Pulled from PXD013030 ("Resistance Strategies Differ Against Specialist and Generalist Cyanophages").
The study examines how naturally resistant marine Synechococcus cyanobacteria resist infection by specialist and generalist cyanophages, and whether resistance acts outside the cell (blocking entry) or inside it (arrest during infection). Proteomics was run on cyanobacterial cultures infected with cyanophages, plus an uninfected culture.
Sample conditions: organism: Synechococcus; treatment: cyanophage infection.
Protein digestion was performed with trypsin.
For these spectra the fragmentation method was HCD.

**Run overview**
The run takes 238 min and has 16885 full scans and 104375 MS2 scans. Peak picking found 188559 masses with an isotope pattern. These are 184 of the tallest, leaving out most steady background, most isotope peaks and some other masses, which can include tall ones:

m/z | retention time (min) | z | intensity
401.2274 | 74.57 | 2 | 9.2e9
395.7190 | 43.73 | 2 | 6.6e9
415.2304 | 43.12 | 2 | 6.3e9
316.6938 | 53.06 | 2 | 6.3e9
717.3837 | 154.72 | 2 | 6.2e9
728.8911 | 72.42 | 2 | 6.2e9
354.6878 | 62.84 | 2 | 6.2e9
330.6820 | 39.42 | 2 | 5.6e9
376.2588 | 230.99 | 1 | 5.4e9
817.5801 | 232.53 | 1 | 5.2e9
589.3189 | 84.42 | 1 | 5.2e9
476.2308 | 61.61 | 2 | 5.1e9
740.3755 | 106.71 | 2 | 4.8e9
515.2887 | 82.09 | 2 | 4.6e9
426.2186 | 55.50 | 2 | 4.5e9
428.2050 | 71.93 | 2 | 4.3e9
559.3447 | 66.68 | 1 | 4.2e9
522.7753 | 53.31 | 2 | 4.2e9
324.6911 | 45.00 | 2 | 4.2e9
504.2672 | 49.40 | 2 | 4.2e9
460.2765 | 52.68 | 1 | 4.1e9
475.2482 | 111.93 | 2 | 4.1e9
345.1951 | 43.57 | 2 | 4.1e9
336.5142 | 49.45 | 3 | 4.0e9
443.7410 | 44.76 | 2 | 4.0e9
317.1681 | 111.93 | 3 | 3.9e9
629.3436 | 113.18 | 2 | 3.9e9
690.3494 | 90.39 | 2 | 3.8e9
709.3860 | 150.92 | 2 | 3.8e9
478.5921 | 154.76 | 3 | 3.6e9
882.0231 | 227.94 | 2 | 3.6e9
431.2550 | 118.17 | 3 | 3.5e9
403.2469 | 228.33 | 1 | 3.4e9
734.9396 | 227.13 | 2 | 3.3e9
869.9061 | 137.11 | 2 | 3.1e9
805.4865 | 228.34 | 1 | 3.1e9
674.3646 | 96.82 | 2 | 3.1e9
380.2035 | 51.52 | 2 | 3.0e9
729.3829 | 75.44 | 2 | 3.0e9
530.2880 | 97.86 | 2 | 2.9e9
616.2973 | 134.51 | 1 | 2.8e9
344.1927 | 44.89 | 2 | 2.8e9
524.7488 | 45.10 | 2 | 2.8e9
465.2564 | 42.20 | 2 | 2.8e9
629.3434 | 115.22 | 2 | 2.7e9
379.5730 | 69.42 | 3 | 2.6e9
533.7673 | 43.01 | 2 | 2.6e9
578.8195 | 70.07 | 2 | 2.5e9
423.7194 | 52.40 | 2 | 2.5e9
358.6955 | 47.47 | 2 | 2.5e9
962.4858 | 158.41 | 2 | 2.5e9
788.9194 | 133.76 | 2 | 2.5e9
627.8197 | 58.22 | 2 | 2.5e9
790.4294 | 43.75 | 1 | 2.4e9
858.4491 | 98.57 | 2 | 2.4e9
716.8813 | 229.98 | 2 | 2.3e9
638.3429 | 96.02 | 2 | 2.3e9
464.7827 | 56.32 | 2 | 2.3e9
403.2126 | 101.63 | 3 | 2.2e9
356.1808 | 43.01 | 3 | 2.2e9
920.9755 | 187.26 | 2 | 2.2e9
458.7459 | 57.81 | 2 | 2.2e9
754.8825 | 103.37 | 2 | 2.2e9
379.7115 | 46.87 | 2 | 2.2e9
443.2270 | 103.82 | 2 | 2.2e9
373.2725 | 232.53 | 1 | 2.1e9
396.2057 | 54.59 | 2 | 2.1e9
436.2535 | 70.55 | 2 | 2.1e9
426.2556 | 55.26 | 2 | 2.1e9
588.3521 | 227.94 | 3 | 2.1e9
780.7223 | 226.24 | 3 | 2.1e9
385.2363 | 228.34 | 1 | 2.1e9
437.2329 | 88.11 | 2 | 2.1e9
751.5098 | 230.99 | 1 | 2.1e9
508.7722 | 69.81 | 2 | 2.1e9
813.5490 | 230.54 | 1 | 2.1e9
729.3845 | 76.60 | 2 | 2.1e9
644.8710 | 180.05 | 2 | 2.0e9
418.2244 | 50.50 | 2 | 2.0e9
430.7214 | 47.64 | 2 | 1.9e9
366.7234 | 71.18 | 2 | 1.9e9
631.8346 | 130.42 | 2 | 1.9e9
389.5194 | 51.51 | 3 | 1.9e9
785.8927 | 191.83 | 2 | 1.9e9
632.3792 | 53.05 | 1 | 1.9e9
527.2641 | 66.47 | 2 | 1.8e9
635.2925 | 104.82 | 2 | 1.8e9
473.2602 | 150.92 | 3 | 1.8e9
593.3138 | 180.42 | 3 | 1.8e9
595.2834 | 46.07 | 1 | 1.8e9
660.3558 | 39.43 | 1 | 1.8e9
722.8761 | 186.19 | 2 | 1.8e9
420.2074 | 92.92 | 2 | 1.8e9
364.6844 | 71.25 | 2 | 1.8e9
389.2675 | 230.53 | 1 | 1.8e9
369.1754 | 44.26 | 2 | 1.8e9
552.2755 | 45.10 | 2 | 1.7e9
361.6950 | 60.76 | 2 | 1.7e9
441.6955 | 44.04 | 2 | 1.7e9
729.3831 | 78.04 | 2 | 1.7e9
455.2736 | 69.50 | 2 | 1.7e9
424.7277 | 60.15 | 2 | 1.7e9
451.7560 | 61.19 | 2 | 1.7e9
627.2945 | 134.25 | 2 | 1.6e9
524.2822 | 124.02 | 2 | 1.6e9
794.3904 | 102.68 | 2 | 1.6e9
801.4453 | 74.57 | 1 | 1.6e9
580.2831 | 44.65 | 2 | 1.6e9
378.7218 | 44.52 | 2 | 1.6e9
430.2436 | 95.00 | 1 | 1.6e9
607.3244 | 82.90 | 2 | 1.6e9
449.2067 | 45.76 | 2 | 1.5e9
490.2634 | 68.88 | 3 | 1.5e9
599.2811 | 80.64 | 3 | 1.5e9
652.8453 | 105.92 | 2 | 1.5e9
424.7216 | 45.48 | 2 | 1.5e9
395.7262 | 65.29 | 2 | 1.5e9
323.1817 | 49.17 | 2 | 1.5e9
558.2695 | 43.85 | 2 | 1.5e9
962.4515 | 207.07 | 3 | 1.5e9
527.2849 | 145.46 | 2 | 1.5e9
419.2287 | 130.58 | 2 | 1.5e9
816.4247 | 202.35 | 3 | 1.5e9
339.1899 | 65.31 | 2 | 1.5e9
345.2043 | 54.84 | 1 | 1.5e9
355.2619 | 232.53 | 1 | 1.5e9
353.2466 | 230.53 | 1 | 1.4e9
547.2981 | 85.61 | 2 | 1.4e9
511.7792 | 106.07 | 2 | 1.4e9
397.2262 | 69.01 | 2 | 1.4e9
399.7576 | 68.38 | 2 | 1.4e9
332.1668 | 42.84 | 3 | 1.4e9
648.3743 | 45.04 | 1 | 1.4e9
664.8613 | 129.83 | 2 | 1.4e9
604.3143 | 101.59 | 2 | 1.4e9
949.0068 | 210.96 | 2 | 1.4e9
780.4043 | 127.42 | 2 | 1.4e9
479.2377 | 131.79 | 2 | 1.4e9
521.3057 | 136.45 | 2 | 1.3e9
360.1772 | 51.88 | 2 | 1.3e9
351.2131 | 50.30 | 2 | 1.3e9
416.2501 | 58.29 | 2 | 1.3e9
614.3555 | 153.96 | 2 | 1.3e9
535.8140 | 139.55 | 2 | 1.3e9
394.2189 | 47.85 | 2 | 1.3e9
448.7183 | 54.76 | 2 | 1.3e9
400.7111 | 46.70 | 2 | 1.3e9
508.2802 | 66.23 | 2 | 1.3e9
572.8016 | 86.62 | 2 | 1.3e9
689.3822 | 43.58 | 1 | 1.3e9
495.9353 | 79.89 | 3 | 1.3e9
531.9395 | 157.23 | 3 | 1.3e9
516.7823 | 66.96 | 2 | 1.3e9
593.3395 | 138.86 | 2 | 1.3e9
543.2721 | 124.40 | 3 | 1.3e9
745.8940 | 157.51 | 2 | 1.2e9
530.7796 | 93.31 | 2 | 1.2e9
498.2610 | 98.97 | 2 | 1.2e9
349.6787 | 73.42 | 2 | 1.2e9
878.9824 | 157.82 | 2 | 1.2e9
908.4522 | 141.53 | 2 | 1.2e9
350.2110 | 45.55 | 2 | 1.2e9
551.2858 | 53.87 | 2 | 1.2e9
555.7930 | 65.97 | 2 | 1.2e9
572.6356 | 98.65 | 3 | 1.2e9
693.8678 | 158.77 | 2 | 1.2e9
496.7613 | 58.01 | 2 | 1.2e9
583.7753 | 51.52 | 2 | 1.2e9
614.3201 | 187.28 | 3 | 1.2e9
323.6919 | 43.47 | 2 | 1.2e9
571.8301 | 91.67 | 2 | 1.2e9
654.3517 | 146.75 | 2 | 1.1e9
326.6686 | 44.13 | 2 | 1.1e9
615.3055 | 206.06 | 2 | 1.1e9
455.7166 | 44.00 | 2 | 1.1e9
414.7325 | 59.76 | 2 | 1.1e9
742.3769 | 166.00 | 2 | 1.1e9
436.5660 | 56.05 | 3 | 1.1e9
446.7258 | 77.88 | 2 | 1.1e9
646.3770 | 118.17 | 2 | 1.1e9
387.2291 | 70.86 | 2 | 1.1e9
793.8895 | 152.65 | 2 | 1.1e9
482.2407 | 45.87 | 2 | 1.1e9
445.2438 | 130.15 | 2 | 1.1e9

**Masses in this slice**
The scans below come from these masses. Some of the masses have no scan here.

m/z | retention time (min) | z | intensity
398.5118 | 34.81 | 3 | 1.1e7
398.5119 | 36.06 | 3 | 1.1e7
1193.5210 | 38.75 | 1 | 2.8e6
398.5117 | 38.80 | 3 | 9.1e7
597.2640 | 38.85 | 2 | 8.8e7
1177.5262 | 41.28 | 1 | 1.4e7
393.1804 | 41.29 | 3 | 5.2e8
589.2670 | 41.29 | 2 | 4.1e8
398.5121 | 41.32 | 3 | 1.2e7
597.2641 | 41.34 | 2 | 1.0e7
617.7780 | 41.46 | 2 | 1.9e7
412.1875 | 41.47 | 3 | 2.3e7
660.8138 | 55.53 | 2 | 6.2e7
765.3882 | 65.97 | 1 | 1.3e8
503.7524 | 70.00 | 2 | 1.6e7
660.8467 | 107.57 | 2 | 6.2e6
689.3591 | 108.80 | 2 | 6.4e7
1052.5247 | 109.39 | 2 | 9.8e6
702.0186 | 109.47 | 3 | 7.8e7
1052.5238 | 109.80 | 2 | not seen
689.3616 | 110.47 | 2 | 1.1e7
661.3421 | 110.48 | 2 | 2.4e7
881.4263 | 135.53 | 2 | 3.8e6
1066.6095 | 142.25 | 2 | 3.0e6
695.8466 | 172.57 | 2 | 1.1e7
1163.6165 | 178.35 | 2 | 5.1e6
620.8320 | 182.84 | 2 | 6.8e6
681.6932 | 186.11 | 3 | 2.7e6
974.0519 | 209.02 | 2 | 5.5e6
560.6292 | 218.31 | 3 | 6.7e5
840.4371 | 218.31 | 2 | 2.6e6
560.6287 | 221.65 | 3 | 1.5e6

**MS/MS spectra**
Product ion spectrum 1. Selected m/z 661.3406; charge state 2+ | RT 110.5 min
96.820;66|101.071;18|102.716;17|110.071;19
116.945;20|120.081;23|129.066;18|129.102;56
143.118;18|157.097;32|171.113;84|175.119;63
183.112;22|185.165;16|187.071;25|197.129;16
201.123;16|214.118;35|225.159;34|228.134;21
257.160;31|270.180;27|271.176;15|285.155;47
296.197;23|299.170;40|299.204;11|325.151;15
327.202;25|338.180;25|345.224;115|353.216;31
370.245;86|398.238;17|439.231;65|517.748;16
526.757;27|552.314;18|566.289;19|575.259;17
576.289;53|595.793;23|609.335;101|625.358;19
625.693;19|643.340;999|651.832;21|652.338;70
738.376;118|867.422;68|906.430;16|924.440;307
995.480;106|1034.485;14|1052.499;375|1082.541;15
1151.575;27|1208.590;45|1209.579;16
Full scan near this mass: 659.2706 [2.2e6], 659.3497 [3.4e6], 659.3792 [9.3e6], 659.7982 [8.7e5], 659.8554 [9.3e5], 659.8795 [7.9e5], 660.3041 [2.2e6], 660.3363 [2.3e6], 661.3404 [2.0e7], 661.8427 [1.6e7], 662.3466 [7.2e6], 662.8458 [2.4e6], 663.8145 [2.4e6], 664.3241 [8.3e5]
Top candidate: LGVGAGEQ[+0.9840]GLTYR
Posterior probability: 99%
What each peak is:
mz,ion
175.119,y1
338.180,y2
439.231,y3
552.314,y4
609.335,y5
738.376,y6
867.422,y7
924.440,y8
995.480,y9
1052.499,y10
526.757,y10^2
1151.575,y11
576.289,y11^2
1208.590,y12
171.113,b2
270.180,b3
327.202,b4
398.238,b5
906.430,y8-H2O
1034.485,y10-H2O
517.748,y10-H2O^2
595.793,y12-H2O^2
566.289,b7-H2O
143.118,a2
370.245,a5
652.338,parent-H2O^2
101.071,internal GA-CO
129.066,internal GA
129.102,internal GV-CO
157.097,internal GV
187.071,internal GE
214.118,internal GVG
228.134,internal VGA
285.155,internal GVGA

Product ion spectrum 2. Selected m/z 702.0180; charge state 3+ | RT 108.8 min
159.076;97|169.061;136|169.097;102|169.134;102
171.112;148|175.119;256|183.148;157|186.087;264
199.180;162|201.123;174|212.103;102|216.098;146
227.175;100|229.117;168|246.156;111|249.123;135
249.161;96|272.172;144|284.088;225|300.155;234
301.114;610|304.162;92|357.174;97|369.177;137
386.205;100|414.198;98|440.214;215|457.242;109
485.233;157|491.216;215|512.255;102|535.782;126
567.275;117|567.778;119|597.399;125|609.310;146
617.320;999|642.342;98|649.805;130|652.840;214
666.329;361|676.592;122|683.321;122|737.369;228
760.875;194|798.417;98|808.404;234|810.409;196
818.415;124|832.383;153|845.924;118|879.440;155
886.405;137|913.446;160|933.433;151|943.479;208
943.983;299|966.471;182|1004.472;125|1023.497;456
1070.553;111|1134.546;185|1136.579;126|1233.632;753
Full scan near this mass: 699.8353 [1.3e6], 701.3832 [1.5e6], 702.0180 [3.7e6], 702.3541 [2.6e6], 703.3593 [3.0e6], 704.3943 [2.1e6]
Top candidate: GQDLAVDTAPIGSAAAGPHAER
Posterior probability: 99%
What each peak is:
mz,ion
175.119,y1
304.162,y2
512.255,y4
609.310,y5
666.329,y6
737.369,y7
808.404,y8
879.440,y9
966.471,y10
1023.497,y11
1136.579,y12
1233.632,y13
617.320,y13^2
652.840,y14^2
760.875,y16^2
810.409,y17^2
845.924,y18^2
186.087,b2
301.114,b3
414.198,b4
485.233,b5
169.061,b2-NH3
284.088,b3-NH3
567.275,b6-NH3
386.205,a4
457.242,a5
159.076,internal SA
169.097,internal AP
171.112,internal AV
201.123,internal DL-CO
216.098,internal GSA
229.117,internal DL
300.155,internal DLA
357.174,internal QDL

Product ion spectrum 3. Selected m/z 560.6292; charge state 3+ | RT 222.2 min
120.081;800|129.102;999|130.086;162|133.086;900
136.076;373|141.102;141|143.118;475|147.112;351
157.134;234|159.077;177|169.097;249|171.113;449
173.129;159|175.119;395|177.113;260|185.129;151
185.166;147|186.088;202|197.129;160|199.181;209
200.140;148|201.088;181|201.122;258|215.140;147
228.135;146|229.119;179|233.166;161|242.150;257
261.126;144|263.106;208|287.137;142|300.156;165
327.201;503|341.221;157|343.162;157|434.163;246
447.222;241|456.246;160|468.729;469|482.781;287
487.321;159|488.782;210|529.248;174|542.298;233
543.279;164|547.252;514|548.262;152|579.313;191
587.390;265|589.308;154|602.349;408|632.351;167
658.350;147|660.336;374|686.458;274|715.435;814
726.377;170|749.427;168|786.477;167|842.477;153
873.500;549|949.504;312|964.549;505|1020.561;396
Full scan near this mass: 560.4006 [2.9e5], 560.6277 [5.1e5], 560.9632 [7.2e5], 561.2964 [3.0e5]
Top candidate: TGQM[+15.9949]ILM[+15.9949]SAIDNLIK
Posterior probability: 99%
What each peak is:
mz,ion
147.112,y1
487.321,y4
602.349,y5
715.435,y6
786.477,y7
873.500,y8
159.077,b2
287.137,b3
547.252,b5
660.336,b6
129.102,y1-H2O
130.086,y1-NH3
529.248,b5-H2O
300.156,internal AID
343.162,internal IDN
456.246,internal IDNL

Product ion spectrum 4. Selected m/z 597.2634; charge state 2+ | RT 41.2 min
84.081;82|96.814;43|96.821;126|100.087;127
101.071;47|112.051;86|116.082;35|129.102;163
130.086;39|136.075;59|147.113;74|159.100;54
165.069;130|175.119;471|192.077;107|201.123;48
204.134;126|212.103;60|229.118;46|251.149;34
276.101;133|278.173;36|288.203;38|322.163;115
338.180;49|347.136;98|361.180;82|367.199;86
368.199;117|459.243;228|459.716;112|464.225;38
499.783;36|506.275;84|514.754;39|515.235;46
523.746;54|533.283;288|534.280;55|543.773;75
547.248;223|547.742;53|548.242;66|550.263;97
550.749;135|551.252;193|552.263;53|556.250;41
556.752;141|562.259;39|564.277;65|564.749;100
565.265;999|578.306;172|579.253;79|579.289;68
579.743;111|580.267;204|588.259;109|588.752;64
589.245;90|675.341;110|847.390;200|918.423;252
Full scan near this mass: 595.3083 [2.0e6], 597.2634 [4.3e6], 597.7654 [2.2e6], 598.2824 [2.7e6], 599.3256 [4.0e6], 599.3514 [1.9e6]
Top candidate: M[+15.9949]QAGDKGEADR
Posterior probability: 99%
What each peak is:
mz,ion
175.119,y1
361.180,y3
547.248,y5
675.341,y6
338.180,y6^2
847.390,y8
918.423,y9
459.716,y9^2
523.746,y10^2
276.101,b2
347.136,b3
515.235,y10-NH3^2
212.103,b2-CH4SO
565.265,parent-CH4SO^2
588.259,parent-H2O^2
588.752,parent-NH3^2
84.081,immonium K-NH3
101.071,immonium Q

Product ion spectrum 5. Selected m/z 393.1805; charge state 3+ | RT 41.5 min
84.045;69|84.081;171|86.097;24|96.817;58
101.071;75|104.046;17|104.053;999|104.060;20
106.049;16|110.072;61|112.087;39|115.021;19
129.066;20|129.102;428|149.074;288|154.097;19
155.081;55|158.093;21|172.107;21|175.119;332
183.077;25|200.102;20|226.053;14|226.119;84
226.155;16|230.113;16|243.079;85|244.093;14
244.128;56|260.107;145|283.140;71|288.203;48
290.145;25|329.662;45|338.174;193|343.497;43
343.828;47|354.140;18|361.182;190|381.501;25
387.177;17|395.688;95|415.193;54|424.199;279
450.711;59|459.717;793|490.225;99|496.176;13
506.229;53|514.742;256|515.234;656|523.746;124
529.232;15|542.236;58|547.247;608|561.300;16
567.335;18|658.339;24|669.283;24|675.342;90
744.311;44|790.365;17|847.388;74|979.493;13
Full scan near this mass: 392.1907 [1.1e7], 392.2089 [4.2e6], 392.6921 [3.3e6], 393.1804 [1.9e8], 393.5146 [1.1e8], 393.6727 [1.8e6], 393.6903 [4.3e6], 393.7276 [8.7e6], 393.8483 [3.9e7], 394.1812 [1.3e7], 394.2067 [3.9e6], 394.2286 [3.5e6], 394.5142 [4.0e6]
Relative to scan 4, the neutral mass is about 15.99 Da lighter. Shared peaks include scan 4's y1, y3, y5, y6, y6^2, y8, y9^2 and y10^2. Moved by the same mass: that scan's b2 to 260.107.
Top candidate: MQAGDKGEADR
Posterior probability: 99%
What each peak is:
mz,ion
175.119,y1
290.145,y2
361.182,y3
490.225,y4
547.247,y5
675.342,y6
338.174,y6^2
790.365,y7
395.688,y7^2
847.388,y8
424.199,y8^2
459.717,y9^2
523.746,y10^2
260.107,b2
158.093,y1-NH3
529.232,y5-H2O
329.662,y6-NH3^2
415.193,y8-H2O^2
450.711,y9-H2O^2
514.742,y10-H2O^2
515.234,y10-NH3^2
243.079,b2-NH3
387.177,parent-H2O^3
129.066,internal AG
172.107,internal QA-CO
200.102,internal QA
244.093,internal AGD
244.128,internal DK
84.045,immonium E-H2O
84.081,immonium K-NH3
101.071,immonium Q
104.053,immonium M
112.087,immonium R-NH3

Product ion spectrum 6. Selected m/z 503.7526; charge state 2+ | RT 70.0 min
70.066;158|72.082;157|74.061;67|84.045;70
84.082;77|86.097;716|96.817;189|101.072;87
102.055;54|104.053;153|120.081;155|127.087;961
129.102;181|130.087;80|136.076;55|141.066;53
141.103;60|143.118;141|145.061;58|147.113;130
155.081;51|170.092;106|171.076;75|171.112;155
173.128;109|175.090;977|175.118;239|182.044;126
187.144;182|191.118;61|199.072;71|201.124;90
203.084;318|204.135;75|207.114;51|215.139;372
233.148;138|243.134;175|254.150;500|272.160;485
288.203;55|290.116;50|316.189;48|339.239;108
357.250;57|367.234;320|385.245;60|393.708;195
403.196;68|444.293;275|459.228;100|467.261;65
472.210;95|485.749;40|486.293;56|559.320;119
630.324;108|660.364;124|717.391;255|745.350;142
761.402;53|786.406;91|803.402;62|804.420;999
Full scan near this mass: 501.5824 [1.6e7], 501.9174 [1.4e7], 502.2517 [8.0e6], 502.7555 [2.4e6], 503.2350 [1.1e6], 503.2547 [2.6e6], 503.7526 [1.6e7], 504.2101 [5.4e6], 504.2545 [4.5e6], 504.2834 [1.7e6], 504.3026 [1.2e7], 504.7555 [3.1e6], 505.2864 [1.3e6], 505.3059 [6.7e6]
Top candidate: AMSGTDGLVR
Posterior probability: 99%
What each peak is:
mz,ion
175.118,y1
444.293,y4
559.320,y5
660.364,y6
717.391,y7
804.420,y8
203.084,b2
290.116,b3
786.406,y8-H2O
393.708,y8-H2O^2
459.228,y9-H2O^2
175.090,a2
143.118,internal GL-CO
145.061,internal SG
171.112,internal GL
72.082,immonium V
74.061,immonium T
86.097,immonium L/I
104.053,immonium M

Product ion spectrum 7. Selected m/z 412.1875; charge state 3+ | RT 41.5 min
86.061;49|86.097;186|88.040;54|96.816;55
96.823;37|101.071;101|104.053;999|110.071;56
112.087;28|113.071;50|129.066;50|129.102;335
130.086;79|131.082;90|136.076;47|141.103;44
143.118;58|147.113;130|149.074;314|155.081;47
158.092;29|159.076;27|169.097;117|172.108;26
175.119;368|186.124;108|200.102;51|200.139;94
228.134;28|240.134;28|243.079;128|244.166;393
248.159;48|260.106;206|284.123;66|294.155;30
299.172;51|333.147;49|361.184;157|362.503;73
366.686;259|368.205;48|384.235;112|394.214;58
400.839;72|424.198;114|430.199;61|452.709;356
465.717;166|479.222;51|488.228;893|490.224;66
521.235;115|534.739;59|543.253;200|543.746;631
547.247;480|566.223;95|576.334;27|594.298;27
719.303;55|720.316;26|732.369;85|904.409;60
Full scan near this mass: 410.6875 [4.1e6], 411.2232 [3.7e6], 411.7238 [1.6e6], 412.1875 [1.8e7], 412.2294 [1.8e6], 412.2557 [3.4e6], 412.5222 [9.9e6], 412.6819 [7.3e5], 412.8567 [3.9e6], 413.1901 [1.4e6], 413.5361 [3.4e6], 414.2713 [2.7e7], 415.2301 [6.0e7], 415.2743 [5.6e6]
Compared with scan 5, this peptide measures about 57.02 Da heavier. Shared peaks include scan 5's b2, y1, y3, y4 and y5. Moved by the same mass, divided by the ion's charge: scan 5's y6 to 732.369, y6^2 to 366.686, y7^2 to 424.198, y8 to 904.409, y8^2 to 452.709.
Top candidate: MQAGDK[+57.0215]GEADR
Posterior probability: 90%
What each peak is:
mz,ion
175.119,y1
361.184,y3
490.224,y4
547.247,y5
732.369,y6
366.686,y6^2
424.198,y7^2
904.409,y8
452.709,y8^2
488.228,y9^2
260.106,b2
158.092,y1-NH3
479.222,y9-H2O^2
543.253,y10-H2O^2
543.746,y10-NH3^2
243.079,b2-NH3
129.066,internal AG
172.108,internal QA-CO
200.102,internal QA
88.040,immonium D
101.071,immonium Q
104.053,immonium M
112.087,immonium R-NH3

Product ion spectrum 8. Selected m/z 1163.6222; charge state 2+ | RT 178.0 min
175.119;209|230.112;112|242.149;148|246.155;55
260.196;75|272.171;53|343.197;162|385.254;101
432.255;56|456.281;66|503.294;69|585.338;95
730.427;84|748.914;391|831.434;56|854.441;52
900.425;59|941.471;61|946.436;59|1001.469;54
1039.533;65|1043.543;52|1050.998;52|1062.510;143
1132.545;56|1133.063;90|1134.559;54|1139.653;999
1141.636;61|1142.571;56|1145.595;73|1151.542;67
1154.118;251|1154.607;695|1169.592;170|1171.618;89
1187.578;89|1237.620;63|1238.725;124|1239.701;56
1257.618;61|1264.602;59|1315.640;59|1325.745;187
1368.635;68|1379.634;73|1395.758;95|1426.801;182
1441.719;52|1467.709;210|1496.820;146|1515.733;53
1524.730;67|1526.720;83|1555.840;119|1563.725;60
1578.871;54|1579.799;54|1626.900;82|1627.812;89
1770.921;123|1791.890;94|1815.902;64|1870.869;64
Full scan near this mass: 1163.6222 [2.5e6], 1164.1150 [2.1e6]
Top candidate: LQWQGSAETSVPAQINLASVAR
Posterior probability: 90%
What each peak is:
mz,ion
175.119,y1
246.155,y2
432.255,y4
503.294,y5
730.427,y7
1139.653,y11
1238.725,y12
1325.745,y13
1426.801,y14
1555.840,y15
1626.900,y16
1770.921,y18
242.149,b2
900.425,b8
1001.469,b9
1187.578,b11
941.471,y19-NH3^2
1579.799,b15-NH3
1154.607,parent-H2O^2

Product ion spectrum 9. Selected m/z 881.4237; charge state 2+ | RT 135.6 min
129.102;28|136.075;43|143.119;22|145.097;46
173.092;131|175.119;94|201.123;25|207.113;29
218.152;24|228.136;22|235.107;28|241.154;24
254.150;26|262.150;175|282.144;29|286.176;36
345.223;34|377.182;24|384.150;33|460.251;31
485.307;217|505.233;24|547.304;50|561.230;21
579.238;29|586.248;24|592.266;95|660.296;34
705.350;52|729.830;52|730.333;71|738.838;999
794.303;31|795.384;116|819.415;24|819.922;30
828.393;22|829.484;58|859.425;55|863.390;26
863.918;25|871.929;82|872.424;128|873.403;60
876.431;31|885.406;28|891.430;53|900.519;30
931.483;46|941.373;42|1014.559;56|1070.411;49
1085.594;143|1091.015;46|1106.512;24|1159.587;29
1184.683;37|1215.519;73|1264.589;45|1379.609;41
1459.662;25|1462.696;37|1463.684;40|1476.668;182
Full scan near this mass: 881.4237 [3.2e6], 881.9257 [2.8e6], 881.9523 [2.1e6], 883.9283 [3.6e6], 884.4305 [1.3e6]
Top candidate: TALPN[+0.9840]GTSQWISGADSR
Posterior probability: 99%
What each peak is:
mz,ion
175.119,y1
262.150,y2
377.182,y3
505.233,y5
592.266,y6
705.350,y7
891.430,y8
1106.512,y10
1264.589,y12
1379.609,y13
1476.668,y14
738.838,y14^2
795.384,y15^2
173.092,b2
286.176,b3
729.830,y14-H2O^2
145.097,a2
872.424,parent-H2O^2
201.123,internal IS
586.248,internal PN[+0.9840]GTSQ
730.333,y14-H2O^2+i

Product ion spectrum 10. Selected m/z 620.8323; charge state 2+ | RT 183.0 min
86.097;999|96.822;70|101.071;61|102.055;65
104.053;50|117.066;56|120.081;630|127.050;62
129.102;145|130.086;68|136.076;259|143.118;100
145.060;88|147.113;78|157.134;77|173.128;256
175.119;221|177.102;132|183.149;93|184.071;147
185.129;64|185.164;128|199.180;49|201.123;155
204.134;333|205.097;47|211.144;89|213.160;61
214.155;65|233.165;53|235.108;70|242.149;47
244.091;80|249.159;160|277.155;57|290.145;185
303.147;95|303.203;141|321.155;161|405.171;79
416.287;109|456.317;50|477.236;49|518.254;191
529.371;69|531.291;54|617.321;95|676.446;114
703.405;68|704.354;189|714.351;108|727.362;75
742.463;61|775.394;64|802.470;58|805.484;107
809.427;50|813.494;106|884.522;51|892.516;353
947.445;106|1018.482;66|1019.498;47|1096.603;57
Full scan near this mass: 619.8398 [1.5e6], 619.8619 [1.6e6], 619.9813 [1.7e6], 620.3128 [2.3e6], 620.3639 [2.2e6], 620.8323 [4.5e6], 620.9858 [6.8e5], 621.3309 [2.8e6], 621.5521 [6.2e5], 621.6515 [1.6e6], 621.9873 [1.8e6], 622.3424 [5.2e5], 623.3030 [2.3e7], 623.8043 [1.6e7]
Top candidate: not identified

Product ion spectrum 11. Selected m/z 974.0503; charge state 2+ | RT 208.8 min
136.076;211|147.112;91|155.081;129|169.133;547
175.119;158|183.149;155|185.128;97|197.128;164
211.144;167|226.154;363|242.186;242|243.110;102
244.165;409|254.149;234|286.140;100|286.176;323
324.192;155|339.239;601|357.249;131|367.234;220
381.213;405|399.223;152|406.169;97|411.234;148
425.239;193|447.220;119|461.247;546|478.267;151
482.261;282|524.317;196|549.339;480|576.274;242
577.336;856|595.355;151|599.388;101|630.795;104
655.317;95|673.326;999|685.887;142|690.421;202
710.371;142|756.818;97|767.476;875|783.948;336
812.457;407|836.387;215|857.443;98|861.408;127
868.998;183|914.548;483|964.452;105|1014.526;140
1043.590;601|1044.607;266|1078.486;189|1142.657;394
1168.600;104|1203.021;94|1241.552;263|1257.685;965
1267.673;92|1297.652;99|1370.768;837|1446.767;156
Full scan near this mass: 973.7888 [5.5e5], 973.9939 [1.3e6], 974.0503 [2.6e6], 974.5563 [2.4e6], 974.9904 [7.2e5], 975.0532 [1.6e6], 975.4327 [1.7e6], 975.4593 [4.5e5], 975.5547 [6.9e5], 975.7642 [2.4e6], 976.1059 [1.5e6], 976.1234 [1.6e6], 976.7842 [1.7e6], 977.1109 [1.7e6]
Top candidate: no peptide assigned

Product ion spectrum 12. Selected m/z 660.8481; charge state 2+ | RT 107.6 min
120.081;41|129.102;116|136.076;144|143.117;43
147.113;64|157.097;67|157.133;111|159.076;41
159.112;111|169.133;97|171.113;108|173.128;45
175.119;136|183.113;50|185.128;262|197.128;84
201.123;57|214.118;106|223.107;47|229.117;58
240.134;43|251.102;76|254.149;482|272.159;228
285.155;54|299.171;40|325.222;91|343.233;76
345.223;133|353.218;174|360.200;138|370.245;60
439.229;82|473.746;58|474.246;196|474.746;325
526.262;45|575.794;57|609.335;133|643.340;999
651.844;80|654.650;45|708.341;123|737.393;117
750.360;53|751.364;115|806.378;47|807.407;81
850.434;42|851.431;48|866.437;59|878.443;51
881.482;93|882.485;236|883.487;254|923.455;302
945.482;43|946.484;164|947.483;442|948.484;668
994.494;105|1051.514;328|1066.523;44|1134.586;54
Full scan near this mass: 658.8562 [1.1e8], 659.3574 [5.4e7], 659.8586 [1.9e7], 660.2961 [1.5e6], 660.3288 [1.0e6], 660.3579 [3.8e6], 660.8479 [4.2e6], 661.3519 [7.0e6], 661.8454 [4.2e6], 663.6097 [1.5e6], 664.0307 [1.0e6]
Relative to scan 1, the neutral mass is about 0.98 Da lighter. Shared peaks include scan 1's b2, y1, y3 and y5. Shifted by that mass: scan 1's y6 to 737.393, y7 to 866.437, y8 to 923.455, y9 to 994.494, y10 to 1051.514.
Top candidate: LGVGAGEQGLTYR
Posterior probability: 99%
What each peak is:
mz,ion
175.119,y1
439.229,y3
609.335,y5
737.393,y6
866.437,y7
923.455,y8
994.494,y9
1051.514,y10
526.262,y10^2
575.794,y11^2
171.113,b2
143.117,a2
651.844,parent-H2O^2
214.118,internal GVG
254.149,internal GLT-H2O
272.159,internal GLT
285.155,internal GVGA
299.171,internal QGL
136.076,immonium Y

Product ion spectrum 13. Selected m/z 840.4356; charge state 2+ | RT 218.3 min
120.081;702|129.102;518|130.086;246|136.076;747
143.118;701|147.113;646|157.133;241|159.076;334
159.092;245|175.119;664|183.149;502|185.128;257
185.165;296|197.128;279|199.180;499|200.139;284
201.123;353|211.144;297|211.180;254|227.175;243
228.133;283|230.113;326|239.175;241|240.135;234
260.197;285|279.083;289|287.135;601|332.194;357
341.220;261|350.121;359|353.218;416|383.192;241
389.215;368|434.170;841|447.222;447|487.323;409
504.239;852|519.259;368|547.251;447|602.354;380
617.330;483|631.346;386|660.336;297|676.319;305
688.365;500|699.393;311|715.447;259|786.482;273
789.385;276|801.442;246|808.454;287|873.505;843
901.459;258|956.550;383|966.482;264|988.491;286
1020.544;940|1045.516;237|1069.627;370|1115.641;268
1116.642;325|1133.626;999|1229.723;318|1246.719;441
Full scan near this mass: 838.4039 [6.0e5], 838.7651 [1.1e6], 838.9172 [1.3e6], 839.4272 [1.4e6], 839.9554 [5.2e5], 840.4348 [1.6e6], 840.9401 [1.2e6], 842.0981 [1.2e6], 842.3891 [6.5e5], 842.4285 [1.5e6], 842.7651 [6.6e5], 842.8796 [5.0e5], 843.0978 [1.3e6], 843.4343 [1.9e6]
The same neutral mass as scan 3, at another charge, but 4 min earlier. Shared peaks include scan 3's b5, b6, y1, y4, y5, y6, y7 and y8.
Top candidate: TGQM[+15.9949]ILM[+15.9949]SAIDNLIK
Posterior probability: 99%
What each peak is:
mz,ion
147.113,y1
260.197,y2
487.323,y4
602.354,y5
715.447,y6
786.482,y7
873.505,y8
1020.544,y9
1133.626,y10
1246.719,y11
159.076,b2
287.135,b3
434.170,b4
547.251,b5
660.336,b6
129.102,y1-H2O
130.086,y1-NH3
1069.627,y10-CH4SO
688.365,y12-H2O^2
519.259,a5
341.220,internal NLI

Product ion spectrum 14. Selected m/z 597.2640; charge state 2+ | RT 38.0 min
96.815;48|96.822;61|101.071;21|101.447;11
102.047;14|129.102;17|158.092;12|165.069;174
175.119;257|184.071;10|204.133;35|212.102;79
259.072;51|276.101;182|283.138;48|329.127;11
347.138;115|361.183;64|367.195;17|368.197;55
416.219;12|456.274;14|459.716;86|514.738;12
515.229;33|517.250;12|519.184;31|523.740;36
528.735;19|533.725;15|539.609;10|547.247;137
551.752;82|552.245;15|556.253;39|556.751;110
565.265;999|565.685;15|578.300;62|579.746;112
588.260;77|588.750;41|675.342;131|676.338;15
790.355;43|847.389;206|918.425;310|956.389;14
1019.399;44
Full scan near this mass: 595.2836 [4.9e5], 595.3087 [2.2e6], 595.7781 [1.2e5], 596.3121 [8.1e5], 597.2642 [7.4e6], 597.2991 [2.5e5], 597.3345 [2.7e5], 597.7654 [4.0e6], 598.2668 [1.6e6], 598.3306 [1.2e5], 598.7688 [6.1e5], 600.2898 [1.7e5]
Same precursor as scan 4, but 3 min earlier. Recurring here: that scan's y1, y3, y5, y6, y8, y9, y9^2 and y10^2.
Top candidate: M[+15.9949]QAGDKGEADR
Posterior probability: 99%
What each peak is:
mz,ion
175.119,y1
361.183,y3
547.247,y5
675.342,y6
847.389,y8
918.425,y9
459.716,y9^2
523.740,y10^2
276.101,b2
347.138,b3
519.184,b5
1019.399,b10
158.092,y1-NH3
514.738,y10-H2O^2
515.229,y10-NH3^2
212.102,b2-CH4SO
259.072,b2-NH3
283.138,b3-CH4SO
329.127,b3-H2O
565.265,parent-CH4SO^2
588.260,parent-H2O^2
588.750,parent-NH3^2
101.071,immonium Q

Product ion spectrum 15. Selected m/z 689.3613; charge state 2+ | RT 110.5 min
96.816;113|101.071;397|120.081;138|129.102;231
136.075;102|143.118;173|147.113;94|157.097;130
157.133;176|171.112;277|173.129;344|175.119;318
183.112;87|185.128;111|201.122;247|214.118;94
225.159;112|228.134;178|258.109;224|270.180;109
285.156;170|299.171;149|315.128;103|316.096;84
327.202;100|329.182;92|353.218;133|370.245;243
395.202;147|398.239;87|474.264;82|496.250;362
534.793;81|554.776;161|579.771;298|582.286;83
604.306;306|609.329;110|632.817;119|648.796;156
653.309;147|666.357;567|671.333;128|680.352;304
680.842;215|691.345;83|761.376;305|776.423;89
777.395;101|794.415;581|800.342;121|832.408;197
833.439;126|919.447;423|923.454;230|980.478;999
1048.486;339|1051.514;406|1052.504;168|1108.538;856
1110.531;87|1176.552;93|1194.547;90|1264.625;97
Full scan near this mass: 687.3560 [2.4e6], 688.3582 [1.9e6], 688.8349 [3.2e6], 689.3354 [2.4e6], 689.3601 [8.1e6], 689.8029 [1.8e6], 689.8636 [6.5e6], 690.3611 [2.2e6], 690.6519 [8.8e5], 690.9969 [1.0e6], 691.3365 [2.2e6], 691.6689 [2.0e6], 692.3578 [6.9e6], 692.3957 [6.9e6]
Top candidate: unassigned

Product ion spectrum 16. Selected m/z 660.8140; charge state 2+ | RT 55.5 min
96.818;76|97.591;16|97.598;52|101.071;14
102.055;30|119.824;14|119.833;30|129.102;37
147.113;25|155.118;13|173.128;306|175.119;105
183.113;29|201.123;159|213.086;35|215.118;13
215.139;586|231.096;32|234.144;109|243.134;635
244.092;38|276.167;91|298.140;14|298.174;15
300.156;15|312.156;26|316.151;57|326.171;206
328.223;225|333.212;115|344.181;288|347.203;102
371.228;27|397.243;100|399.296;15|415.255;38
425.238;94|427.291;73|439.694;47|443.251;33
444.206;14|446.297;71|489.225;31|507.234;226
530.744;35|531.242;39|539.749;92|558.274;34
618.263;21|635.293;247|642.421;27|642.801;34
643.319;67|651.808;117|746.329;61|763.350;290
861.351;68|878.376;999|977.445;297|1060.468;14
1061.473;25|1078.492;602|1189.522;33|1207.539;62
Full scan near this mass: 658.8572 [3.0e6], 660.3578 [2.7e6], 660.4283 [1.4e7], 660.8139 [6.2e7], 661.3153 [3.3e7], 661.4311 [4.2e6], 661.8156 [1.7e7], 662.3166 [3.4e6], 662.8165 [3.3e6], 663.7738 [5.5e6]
Top candidate: LETVDQQC[+57.0215]ATR
Posterior probability: 99%
What each peak is:
mz,ion
175.119,y1
276.167,y2
347.203,y3
507.234,y4
635.293,y5
763.350,y6
878.376,y7
439.694,y7^2
977.445,y8
489.225,y8^2
1078.492,y9
539.749,y9^2
1207.539,y10
243.134,b2
344.181,b3
443.251,b4
558.274,b5
618.263,y5-NH3
746.329,y6-NH3
861.351,y7-NH3
1061.473,y9-NH3
530.744,y9-H2O^2
531.242,y9-NH3^2
1189.522,y10-H2O
326.171,b3-H2O
425.238,b4-H2O
215.139,a2
415.255,a4
651.808,parent-H2O^2
173.128,internal TV-CO
183.113,internal TV-H2O
201.123,internal TV
213.086,internal ET-H2O
231.096,internal ET
244.092,internal DQ
298.140,internal TVD-H2O
316.151,internal TVD
444.206,internal TVDQ
101.071,immonium Q
102.055,immonium E

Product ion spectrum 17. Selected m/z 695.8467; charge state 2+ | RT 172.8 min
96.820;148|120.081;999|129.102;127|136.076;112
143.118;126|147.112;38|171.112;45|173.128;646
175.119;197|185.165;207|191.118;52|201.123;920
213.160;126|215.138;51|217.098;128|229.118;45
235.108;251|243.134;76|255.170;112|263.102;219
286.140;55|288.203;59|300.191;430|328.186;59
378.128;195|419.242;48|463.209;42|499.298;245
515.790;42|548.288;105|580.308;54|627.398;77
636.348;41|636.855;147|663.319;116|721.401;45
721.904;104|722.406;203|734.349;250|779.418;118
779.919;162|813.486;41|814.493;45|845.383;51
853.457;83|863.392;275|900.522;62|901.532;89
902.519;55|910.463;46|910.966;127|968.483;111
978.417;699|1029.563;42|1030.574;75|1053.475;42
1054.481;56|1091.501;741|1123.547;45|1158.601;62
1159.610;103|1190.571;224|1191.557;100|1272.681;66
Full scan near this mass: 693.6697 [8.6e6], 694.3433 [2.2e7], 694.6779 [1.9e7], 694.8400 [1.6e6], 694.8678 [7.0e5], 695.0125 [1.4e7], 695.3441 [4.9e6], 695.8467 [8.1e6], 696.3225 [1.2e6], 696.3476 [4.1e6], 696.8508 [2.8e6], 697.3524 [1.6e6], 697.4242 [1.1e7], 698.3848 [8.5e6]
Top candidate: SLVLDEADEMLR
Posterior probability: 99%
What each peak is:
mz,ion
175.119,y1
288.203,y2
419.242,y3
548.288,y4
734.349,y6
863.392,y7
978.417,y8
1091.501,y9
1190.571,y10
201.123,b2
300.191,b3
845.383,y7-H2O
173.128,a2
185.165,internal LV-CO
213.160,internal LV
229.118,internal LD
328.186,internal VLD
Likely also present: FDDFDGLLEESSVKPVQR (3+), giving b2 263.102, b3 378.128, y4 499.298, y8 900.522, y9 1029.563

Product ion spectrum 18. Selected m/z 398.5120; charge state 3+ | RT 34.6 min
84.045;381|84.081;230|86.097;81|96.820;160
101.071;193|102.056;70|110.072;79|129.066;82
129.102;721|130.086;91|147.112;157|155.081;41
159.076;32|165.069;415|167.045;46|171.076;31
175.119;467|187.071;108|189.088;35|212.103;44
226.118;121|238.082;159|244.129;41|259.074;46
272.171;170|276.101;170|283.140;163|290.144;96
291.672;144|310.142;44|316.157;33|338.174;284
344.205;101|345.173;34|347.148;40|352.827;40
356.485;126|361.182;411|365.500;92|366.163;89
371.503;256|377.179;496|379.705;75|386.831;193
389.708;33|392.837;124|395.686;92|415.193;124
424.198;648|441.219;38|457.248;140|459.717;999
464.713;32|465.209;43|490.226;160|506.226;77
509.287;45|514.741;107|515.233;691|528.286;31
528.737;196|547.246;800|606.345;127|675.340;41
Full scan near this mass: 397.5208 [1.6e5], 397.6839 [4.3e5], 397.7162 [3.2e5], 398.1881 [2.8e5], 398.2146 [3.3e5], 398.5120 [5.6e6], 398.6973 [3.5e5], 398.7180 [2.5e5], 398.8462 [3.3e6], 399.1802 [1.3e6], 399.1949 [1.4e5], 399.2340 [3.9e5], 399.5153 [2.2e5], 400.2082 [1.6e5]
The same neutral mass as scan 14, in a different charge state, but 3 min earlier. Shared peaks include scan 14's b2, y1, y3, y5, y6 and y9^2.
Top candidate: M[+15.9949]QAGDKGEADR
Posterior probability: 99%
What each peak is:
mz,ion
175.119,y1
290.144,y2
361.182,y3
490.226,y4
547.246,y5
675.340,y6
338.174,y6^2
395.686,y7^2
424.198,y8^2
459.717,y9^2
276.101,b2
415.193,y8-H2O^2
514.741,y10-H2O^2
515.233,y10-NH3^2
212.103,b2-CH4SO
259.074,b2-NH3
283.140,b3-CH4SO
377.179,parent-CH4SO^3
392.837,parent-NH3^3
129.066,internal AG
159.076,internal GE-CO
187.071,internal GE
244.129,internal DK
84.045,immonium E-H2O
84.081,immonium K-NH3
101.071,immonium Q
102.056,immonium E

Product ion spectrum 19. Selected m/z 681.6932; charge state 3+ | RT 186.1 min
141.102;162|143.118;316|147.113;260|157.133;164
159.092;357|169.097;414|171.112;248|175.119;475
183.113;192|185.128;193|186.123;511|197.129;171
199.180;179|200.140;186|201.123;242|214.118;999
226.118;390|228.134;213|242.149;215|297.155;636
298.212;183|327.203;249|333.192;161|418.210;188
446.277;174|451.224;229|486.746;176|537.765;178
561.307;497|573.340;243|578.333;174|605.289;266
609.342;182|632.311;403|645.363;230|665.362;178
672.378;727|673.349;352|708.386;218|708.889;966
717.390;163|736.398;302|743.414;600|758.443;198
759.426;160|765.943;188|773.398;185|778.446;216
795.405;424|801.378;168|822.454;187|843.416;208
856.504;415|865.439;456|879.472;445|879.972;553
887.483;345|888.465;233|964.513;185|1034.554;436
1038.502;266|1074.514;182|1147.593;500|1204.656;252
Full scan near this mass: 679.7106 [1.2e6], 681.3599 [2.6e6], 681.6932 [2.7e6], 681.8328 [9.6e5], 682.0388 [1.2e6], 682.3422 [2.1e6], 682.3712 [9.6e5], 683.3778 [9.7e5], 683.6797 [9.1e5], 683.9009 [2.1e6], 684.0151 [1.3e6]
Top candidate: ISPAQPALPQGWSFPVM[+15.9949]AK as its M+2 isotope
Posterior probability: 85%
What each peak is:
mz,ion
147.113,y1
561.307,y5
795.405,y7
1038.502,y9
632.311,y11^2
201.123,b2
665.362,b7
778.446,b8
200.140,y2-H2O
183.113,b2-H2O
159.092,immonium W

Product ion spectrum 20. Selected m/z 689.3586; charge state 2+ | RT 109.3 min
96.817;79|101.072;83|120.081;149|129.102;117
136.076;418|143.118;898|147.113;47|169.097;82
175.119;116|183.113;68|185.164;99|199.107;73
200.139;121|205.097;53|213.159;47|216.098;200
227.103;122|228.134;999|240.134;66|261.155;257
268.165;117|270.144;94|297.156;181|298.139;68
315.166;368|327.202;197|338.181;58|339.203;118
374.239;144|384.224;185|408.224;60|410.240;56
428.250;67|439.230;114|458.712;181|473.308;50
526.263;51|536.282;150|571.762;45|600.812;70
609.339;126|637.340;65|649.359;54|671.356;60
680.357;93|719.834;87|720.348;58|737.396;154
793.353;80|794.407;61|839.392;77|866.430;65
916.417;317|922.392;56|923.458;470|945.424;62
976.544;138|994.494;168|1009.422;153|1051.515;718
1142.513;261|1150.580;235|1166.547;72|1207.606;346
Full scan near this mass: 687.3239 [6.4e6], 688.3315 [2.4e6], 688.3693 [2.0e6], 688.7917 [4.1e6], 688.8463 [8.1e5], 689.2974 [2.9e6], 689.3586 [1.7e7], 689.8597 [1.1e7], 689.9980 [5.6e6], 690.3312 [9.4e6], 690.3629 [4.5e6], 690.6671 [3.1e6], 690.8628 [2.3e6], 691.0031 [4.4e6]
Compared with scan 12, the neutral mass is about 57.02 Da heavier. Shared peaks include scan 12's y3, y5, y6, y7, y8, y9, y10 and y10^2. Moved by the same mass: that scan's b2 to 228.134.
Top candidate: [+57.0215]-LGVGAGEQGLTYR
Posterior probability: 85%
What each peak is:
mz,ion
175.119,y1
338.181,y2
439.230,y3
609.339,y5
737.396,y6
866.430,y7
923.458,y8
994.494,y9
1051.515,y10
526.263,y10^2
1150.580,y11
1207.606,y12
228.134,b2
327.202,b3
384.224,b4
143.118,a1
200.139,a2
680.357,parent-H2O^2
101.072,immonium Q
136.076,immonium Y

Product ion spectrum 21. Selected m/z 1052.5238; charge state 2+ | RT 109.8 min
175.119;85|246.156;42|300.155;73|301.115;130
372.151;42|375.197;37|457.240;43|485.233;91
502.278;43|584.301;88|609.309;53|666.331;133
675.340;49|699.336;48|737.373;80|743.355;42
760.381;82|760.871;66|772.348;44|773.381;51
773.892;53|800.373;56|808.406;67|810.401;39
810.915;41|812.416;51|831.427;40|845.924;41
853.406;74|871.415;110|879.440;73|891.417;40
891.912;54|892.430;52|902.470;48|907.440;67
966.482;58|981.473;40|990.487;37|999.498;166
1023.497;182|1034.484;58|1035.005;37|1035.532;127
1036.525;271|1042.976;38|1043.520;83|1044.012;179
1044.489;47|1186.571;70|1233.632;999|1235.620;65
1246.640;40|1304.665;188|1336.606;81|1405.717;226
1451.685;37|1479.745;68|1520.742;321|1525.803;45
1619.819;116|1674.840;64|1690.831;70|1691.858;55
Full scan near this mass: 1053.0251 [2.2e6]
Same neutral mass as scan 2, at another charge. Recurring here: scan 2's y8, y9, y10, y11, y13, y16^2, y17^2 and y18^2.
Top candidate: GQDLAVDTAPIGSAAAGPHAER
Posterior probability: 99%
What each peak is:
mz,ion
175.119,y1
375.197,y3
609.309,y5
666.331,y6
737.373,y7
808.406,y8
879.440,y9
966.482,y10
1023.497,y11
1233.632,y13
1304.665,y14
1405.717,y15
1520.742,y16
760.871,y16^2
1619.819,y17
810.401,y17^2
1690.831,y18
845.924,y18^2
902.470,y19^2
301.115,b3
485.233,b5
584.301,b6
699.336,b7
800.373,b8
871.415,b9
853.406,b9-H2O
892.430,b20-NH3^2
457.240,a5
1043.520,parent-H2O^2
1044.012,parent-NH3^2
300.155,internal DLA

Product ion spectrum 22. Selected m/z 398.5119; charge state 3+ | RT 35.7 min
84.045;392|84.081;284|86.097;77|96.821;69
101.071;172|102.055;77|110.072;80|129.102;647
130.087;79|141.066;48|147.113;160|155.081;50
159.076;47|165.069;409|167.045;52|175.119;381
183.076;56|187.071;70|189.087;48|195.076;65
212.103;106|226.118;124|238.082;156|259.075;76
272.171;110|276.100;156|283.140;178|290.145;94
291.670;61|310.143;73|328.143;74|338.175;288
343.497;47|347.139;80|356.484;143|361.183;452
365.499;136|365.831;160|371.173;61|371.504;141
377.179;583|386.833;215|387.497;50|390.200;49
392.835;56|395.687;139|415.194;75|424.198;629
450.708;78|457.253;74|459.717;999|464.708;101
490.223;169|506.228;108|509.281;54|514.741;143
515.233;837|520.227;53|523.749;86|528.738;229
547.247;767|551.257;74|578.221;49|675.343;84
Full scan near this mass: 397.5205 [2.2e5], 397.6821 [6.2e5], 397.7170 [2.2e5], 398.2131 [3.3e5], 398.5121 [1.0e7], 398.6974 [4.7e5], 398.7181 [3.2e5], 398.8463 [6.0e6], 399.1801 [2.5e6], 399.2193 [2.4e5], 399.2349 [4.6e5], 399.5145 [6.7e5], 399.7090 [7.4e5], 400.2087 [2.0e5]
The same precursor as scan 18. Recurring here: scan 18's y3, y4, y5, y6, y6^2, y7^2, y8^2 and y9^2.
Top candidate: M[+15.9949]QAGDKGEADR
Posterior probability: 99%
What each peak is:
mz,ion
175.119,y1
290.145,y2
361.183,y3
490.223,y4
547.247,y5
675.343,y6
338.175,y6^2
395.687,y7^2
424.198,y8^2
459.717,y9^2
523.749,y10^2
276.100,b2
347.139,b3
415.194,y8-H2O^2
450.708,y9-H2O^2
514.741,y10-H2O^2
515.233,y10-NH3^2
212.103,b2-CH4SO
259.075,b2-NH3
283.140,b3-CH4SO
377.179,parent-CH4SO^3
392.835,parent-NH3^3
159.076,internal GE-CO
187.071,internal GE
84.045,immonium E-H2O
84.081,immonium K-NH3
101.071,immonium Q
102.055,immonium E

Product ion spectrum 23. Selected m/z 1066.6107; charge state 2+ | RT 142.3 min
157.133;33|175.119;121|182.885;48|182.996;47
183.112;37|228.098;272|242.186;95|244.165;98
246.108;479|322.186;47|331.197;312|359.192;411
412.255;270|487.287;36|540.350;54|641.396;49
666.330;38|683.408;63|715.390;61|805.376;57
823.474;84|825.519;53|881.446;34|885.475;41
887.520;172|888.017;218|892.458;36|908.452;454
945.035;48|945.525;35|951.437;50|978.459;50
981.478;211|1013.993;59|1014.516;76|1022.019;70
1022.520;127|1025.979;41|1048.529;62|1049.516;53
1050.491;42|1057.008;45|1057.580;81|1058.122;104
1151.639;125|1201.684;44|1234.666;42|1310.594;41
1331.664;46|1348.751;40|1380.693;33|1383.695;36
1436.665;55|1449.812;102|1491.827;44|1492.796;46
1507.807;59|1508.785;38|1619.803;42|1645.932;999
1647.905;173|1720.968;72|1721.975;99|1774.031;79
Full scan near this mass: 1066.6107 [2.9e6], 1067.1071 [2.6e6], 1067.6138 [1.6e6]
Top candidate: SSAIKPVTFNYVALTKPAPK
Posterior probability: 99%
What each peak is:
mz,ion
244.165,y2
412.255,y4
540.350,y5
641.396,y6
825.519,y8
1201.684,y11
1348.751,y12
1449.812,y13
1645.932,y15
823.474,y15^2
1774.031,y16
887.520,y16^2
246.108,b3
359.192,b4
487.287,b5
683.408,b7
1491.827,b14
1720.968,b16
945.035,b18^2
228.098,b3-H2O
331.197,a4
242.186,internal IK
888.017,y16^2+i
1721.975,b16+i

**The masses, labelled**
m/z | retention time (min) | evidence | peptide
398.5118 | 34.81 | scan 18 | M[+15.9949]QAGDKGEADR
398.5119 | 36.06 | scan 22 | M[+15.9949]QAGDKGEADR
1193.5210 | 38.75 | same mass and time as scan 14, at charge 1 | M[+15.9949]QAGDKGEADR
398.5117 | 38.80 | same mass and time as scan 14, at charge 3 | M[+15.9949]QAGDKGEADR
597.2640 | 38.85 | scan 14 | M[+15.9949]QAGDKGEADR
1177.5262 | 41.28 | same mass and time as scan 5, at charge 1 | MQAGDKGEADR
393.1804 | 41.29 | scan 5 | MQAGDKGEADR
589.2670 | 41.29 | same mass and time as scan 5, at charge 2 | MQAGDKGEADR
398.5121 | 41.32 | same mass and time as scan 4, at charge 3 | M[+15.9949]QAGDKGEADR
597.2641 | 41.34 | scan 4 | M[+15.9949]QAGDKGEADR
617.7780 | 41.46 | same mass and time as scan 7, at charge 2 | MQAGDK[+57.0215]GEADR
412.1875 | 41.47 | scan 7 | MQAGDK[+57.0215]GEADR
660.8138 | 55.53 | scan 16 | LETVDQQC[+57.0215]ATR
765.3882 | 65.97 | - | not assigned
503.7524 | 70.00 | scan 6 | AMSGTDGLVR
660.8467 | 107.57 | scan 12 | LGVGAGEQGLTYR
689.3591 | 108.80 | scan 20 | [+57.0215]-LGVGAGEQGLTYR
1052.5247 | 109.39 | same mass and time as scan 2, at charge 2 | GQDLAVDTAPIGSAAAGPHAER
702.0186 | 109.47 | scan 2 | GQDLAVDTAPIGSAAAGPHAER
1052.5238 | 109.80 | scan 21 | GQDLAVDTAPIGSAAAGPHAER
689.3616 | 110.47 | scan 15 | not assigned
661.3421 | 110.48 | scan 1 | LGVGAGEQ[+0.9840]GLTYR
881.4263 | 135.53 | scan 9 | TALPN[+0.9840]GTSQWISGADSR
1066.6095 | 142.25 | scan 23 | SSAIKPVTFNYVALTKPAPK
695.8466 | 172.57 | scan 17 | SLVLDEADEMLR
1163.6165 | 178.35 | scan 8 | LQWQGSAETSVPAQINLASVAR
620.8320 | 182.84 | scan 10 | not assigned
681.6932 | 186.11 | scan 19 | ISPAQPALPQGWSFPVM[+15.9949]AK as its M+2 isotope
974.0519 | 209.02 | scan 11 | not assigned
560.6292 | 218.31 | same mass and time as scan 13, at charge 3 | TGQM[+15.9949]ILM[+15.9949]SAIDNLIK
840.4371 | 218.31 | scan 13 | TGQM[+15.9949]ILM[+15.9949]SAIDNLIK
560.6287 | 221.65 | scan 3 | TGQM[+15.9949]ILM[+15.9949]SAIDNLIK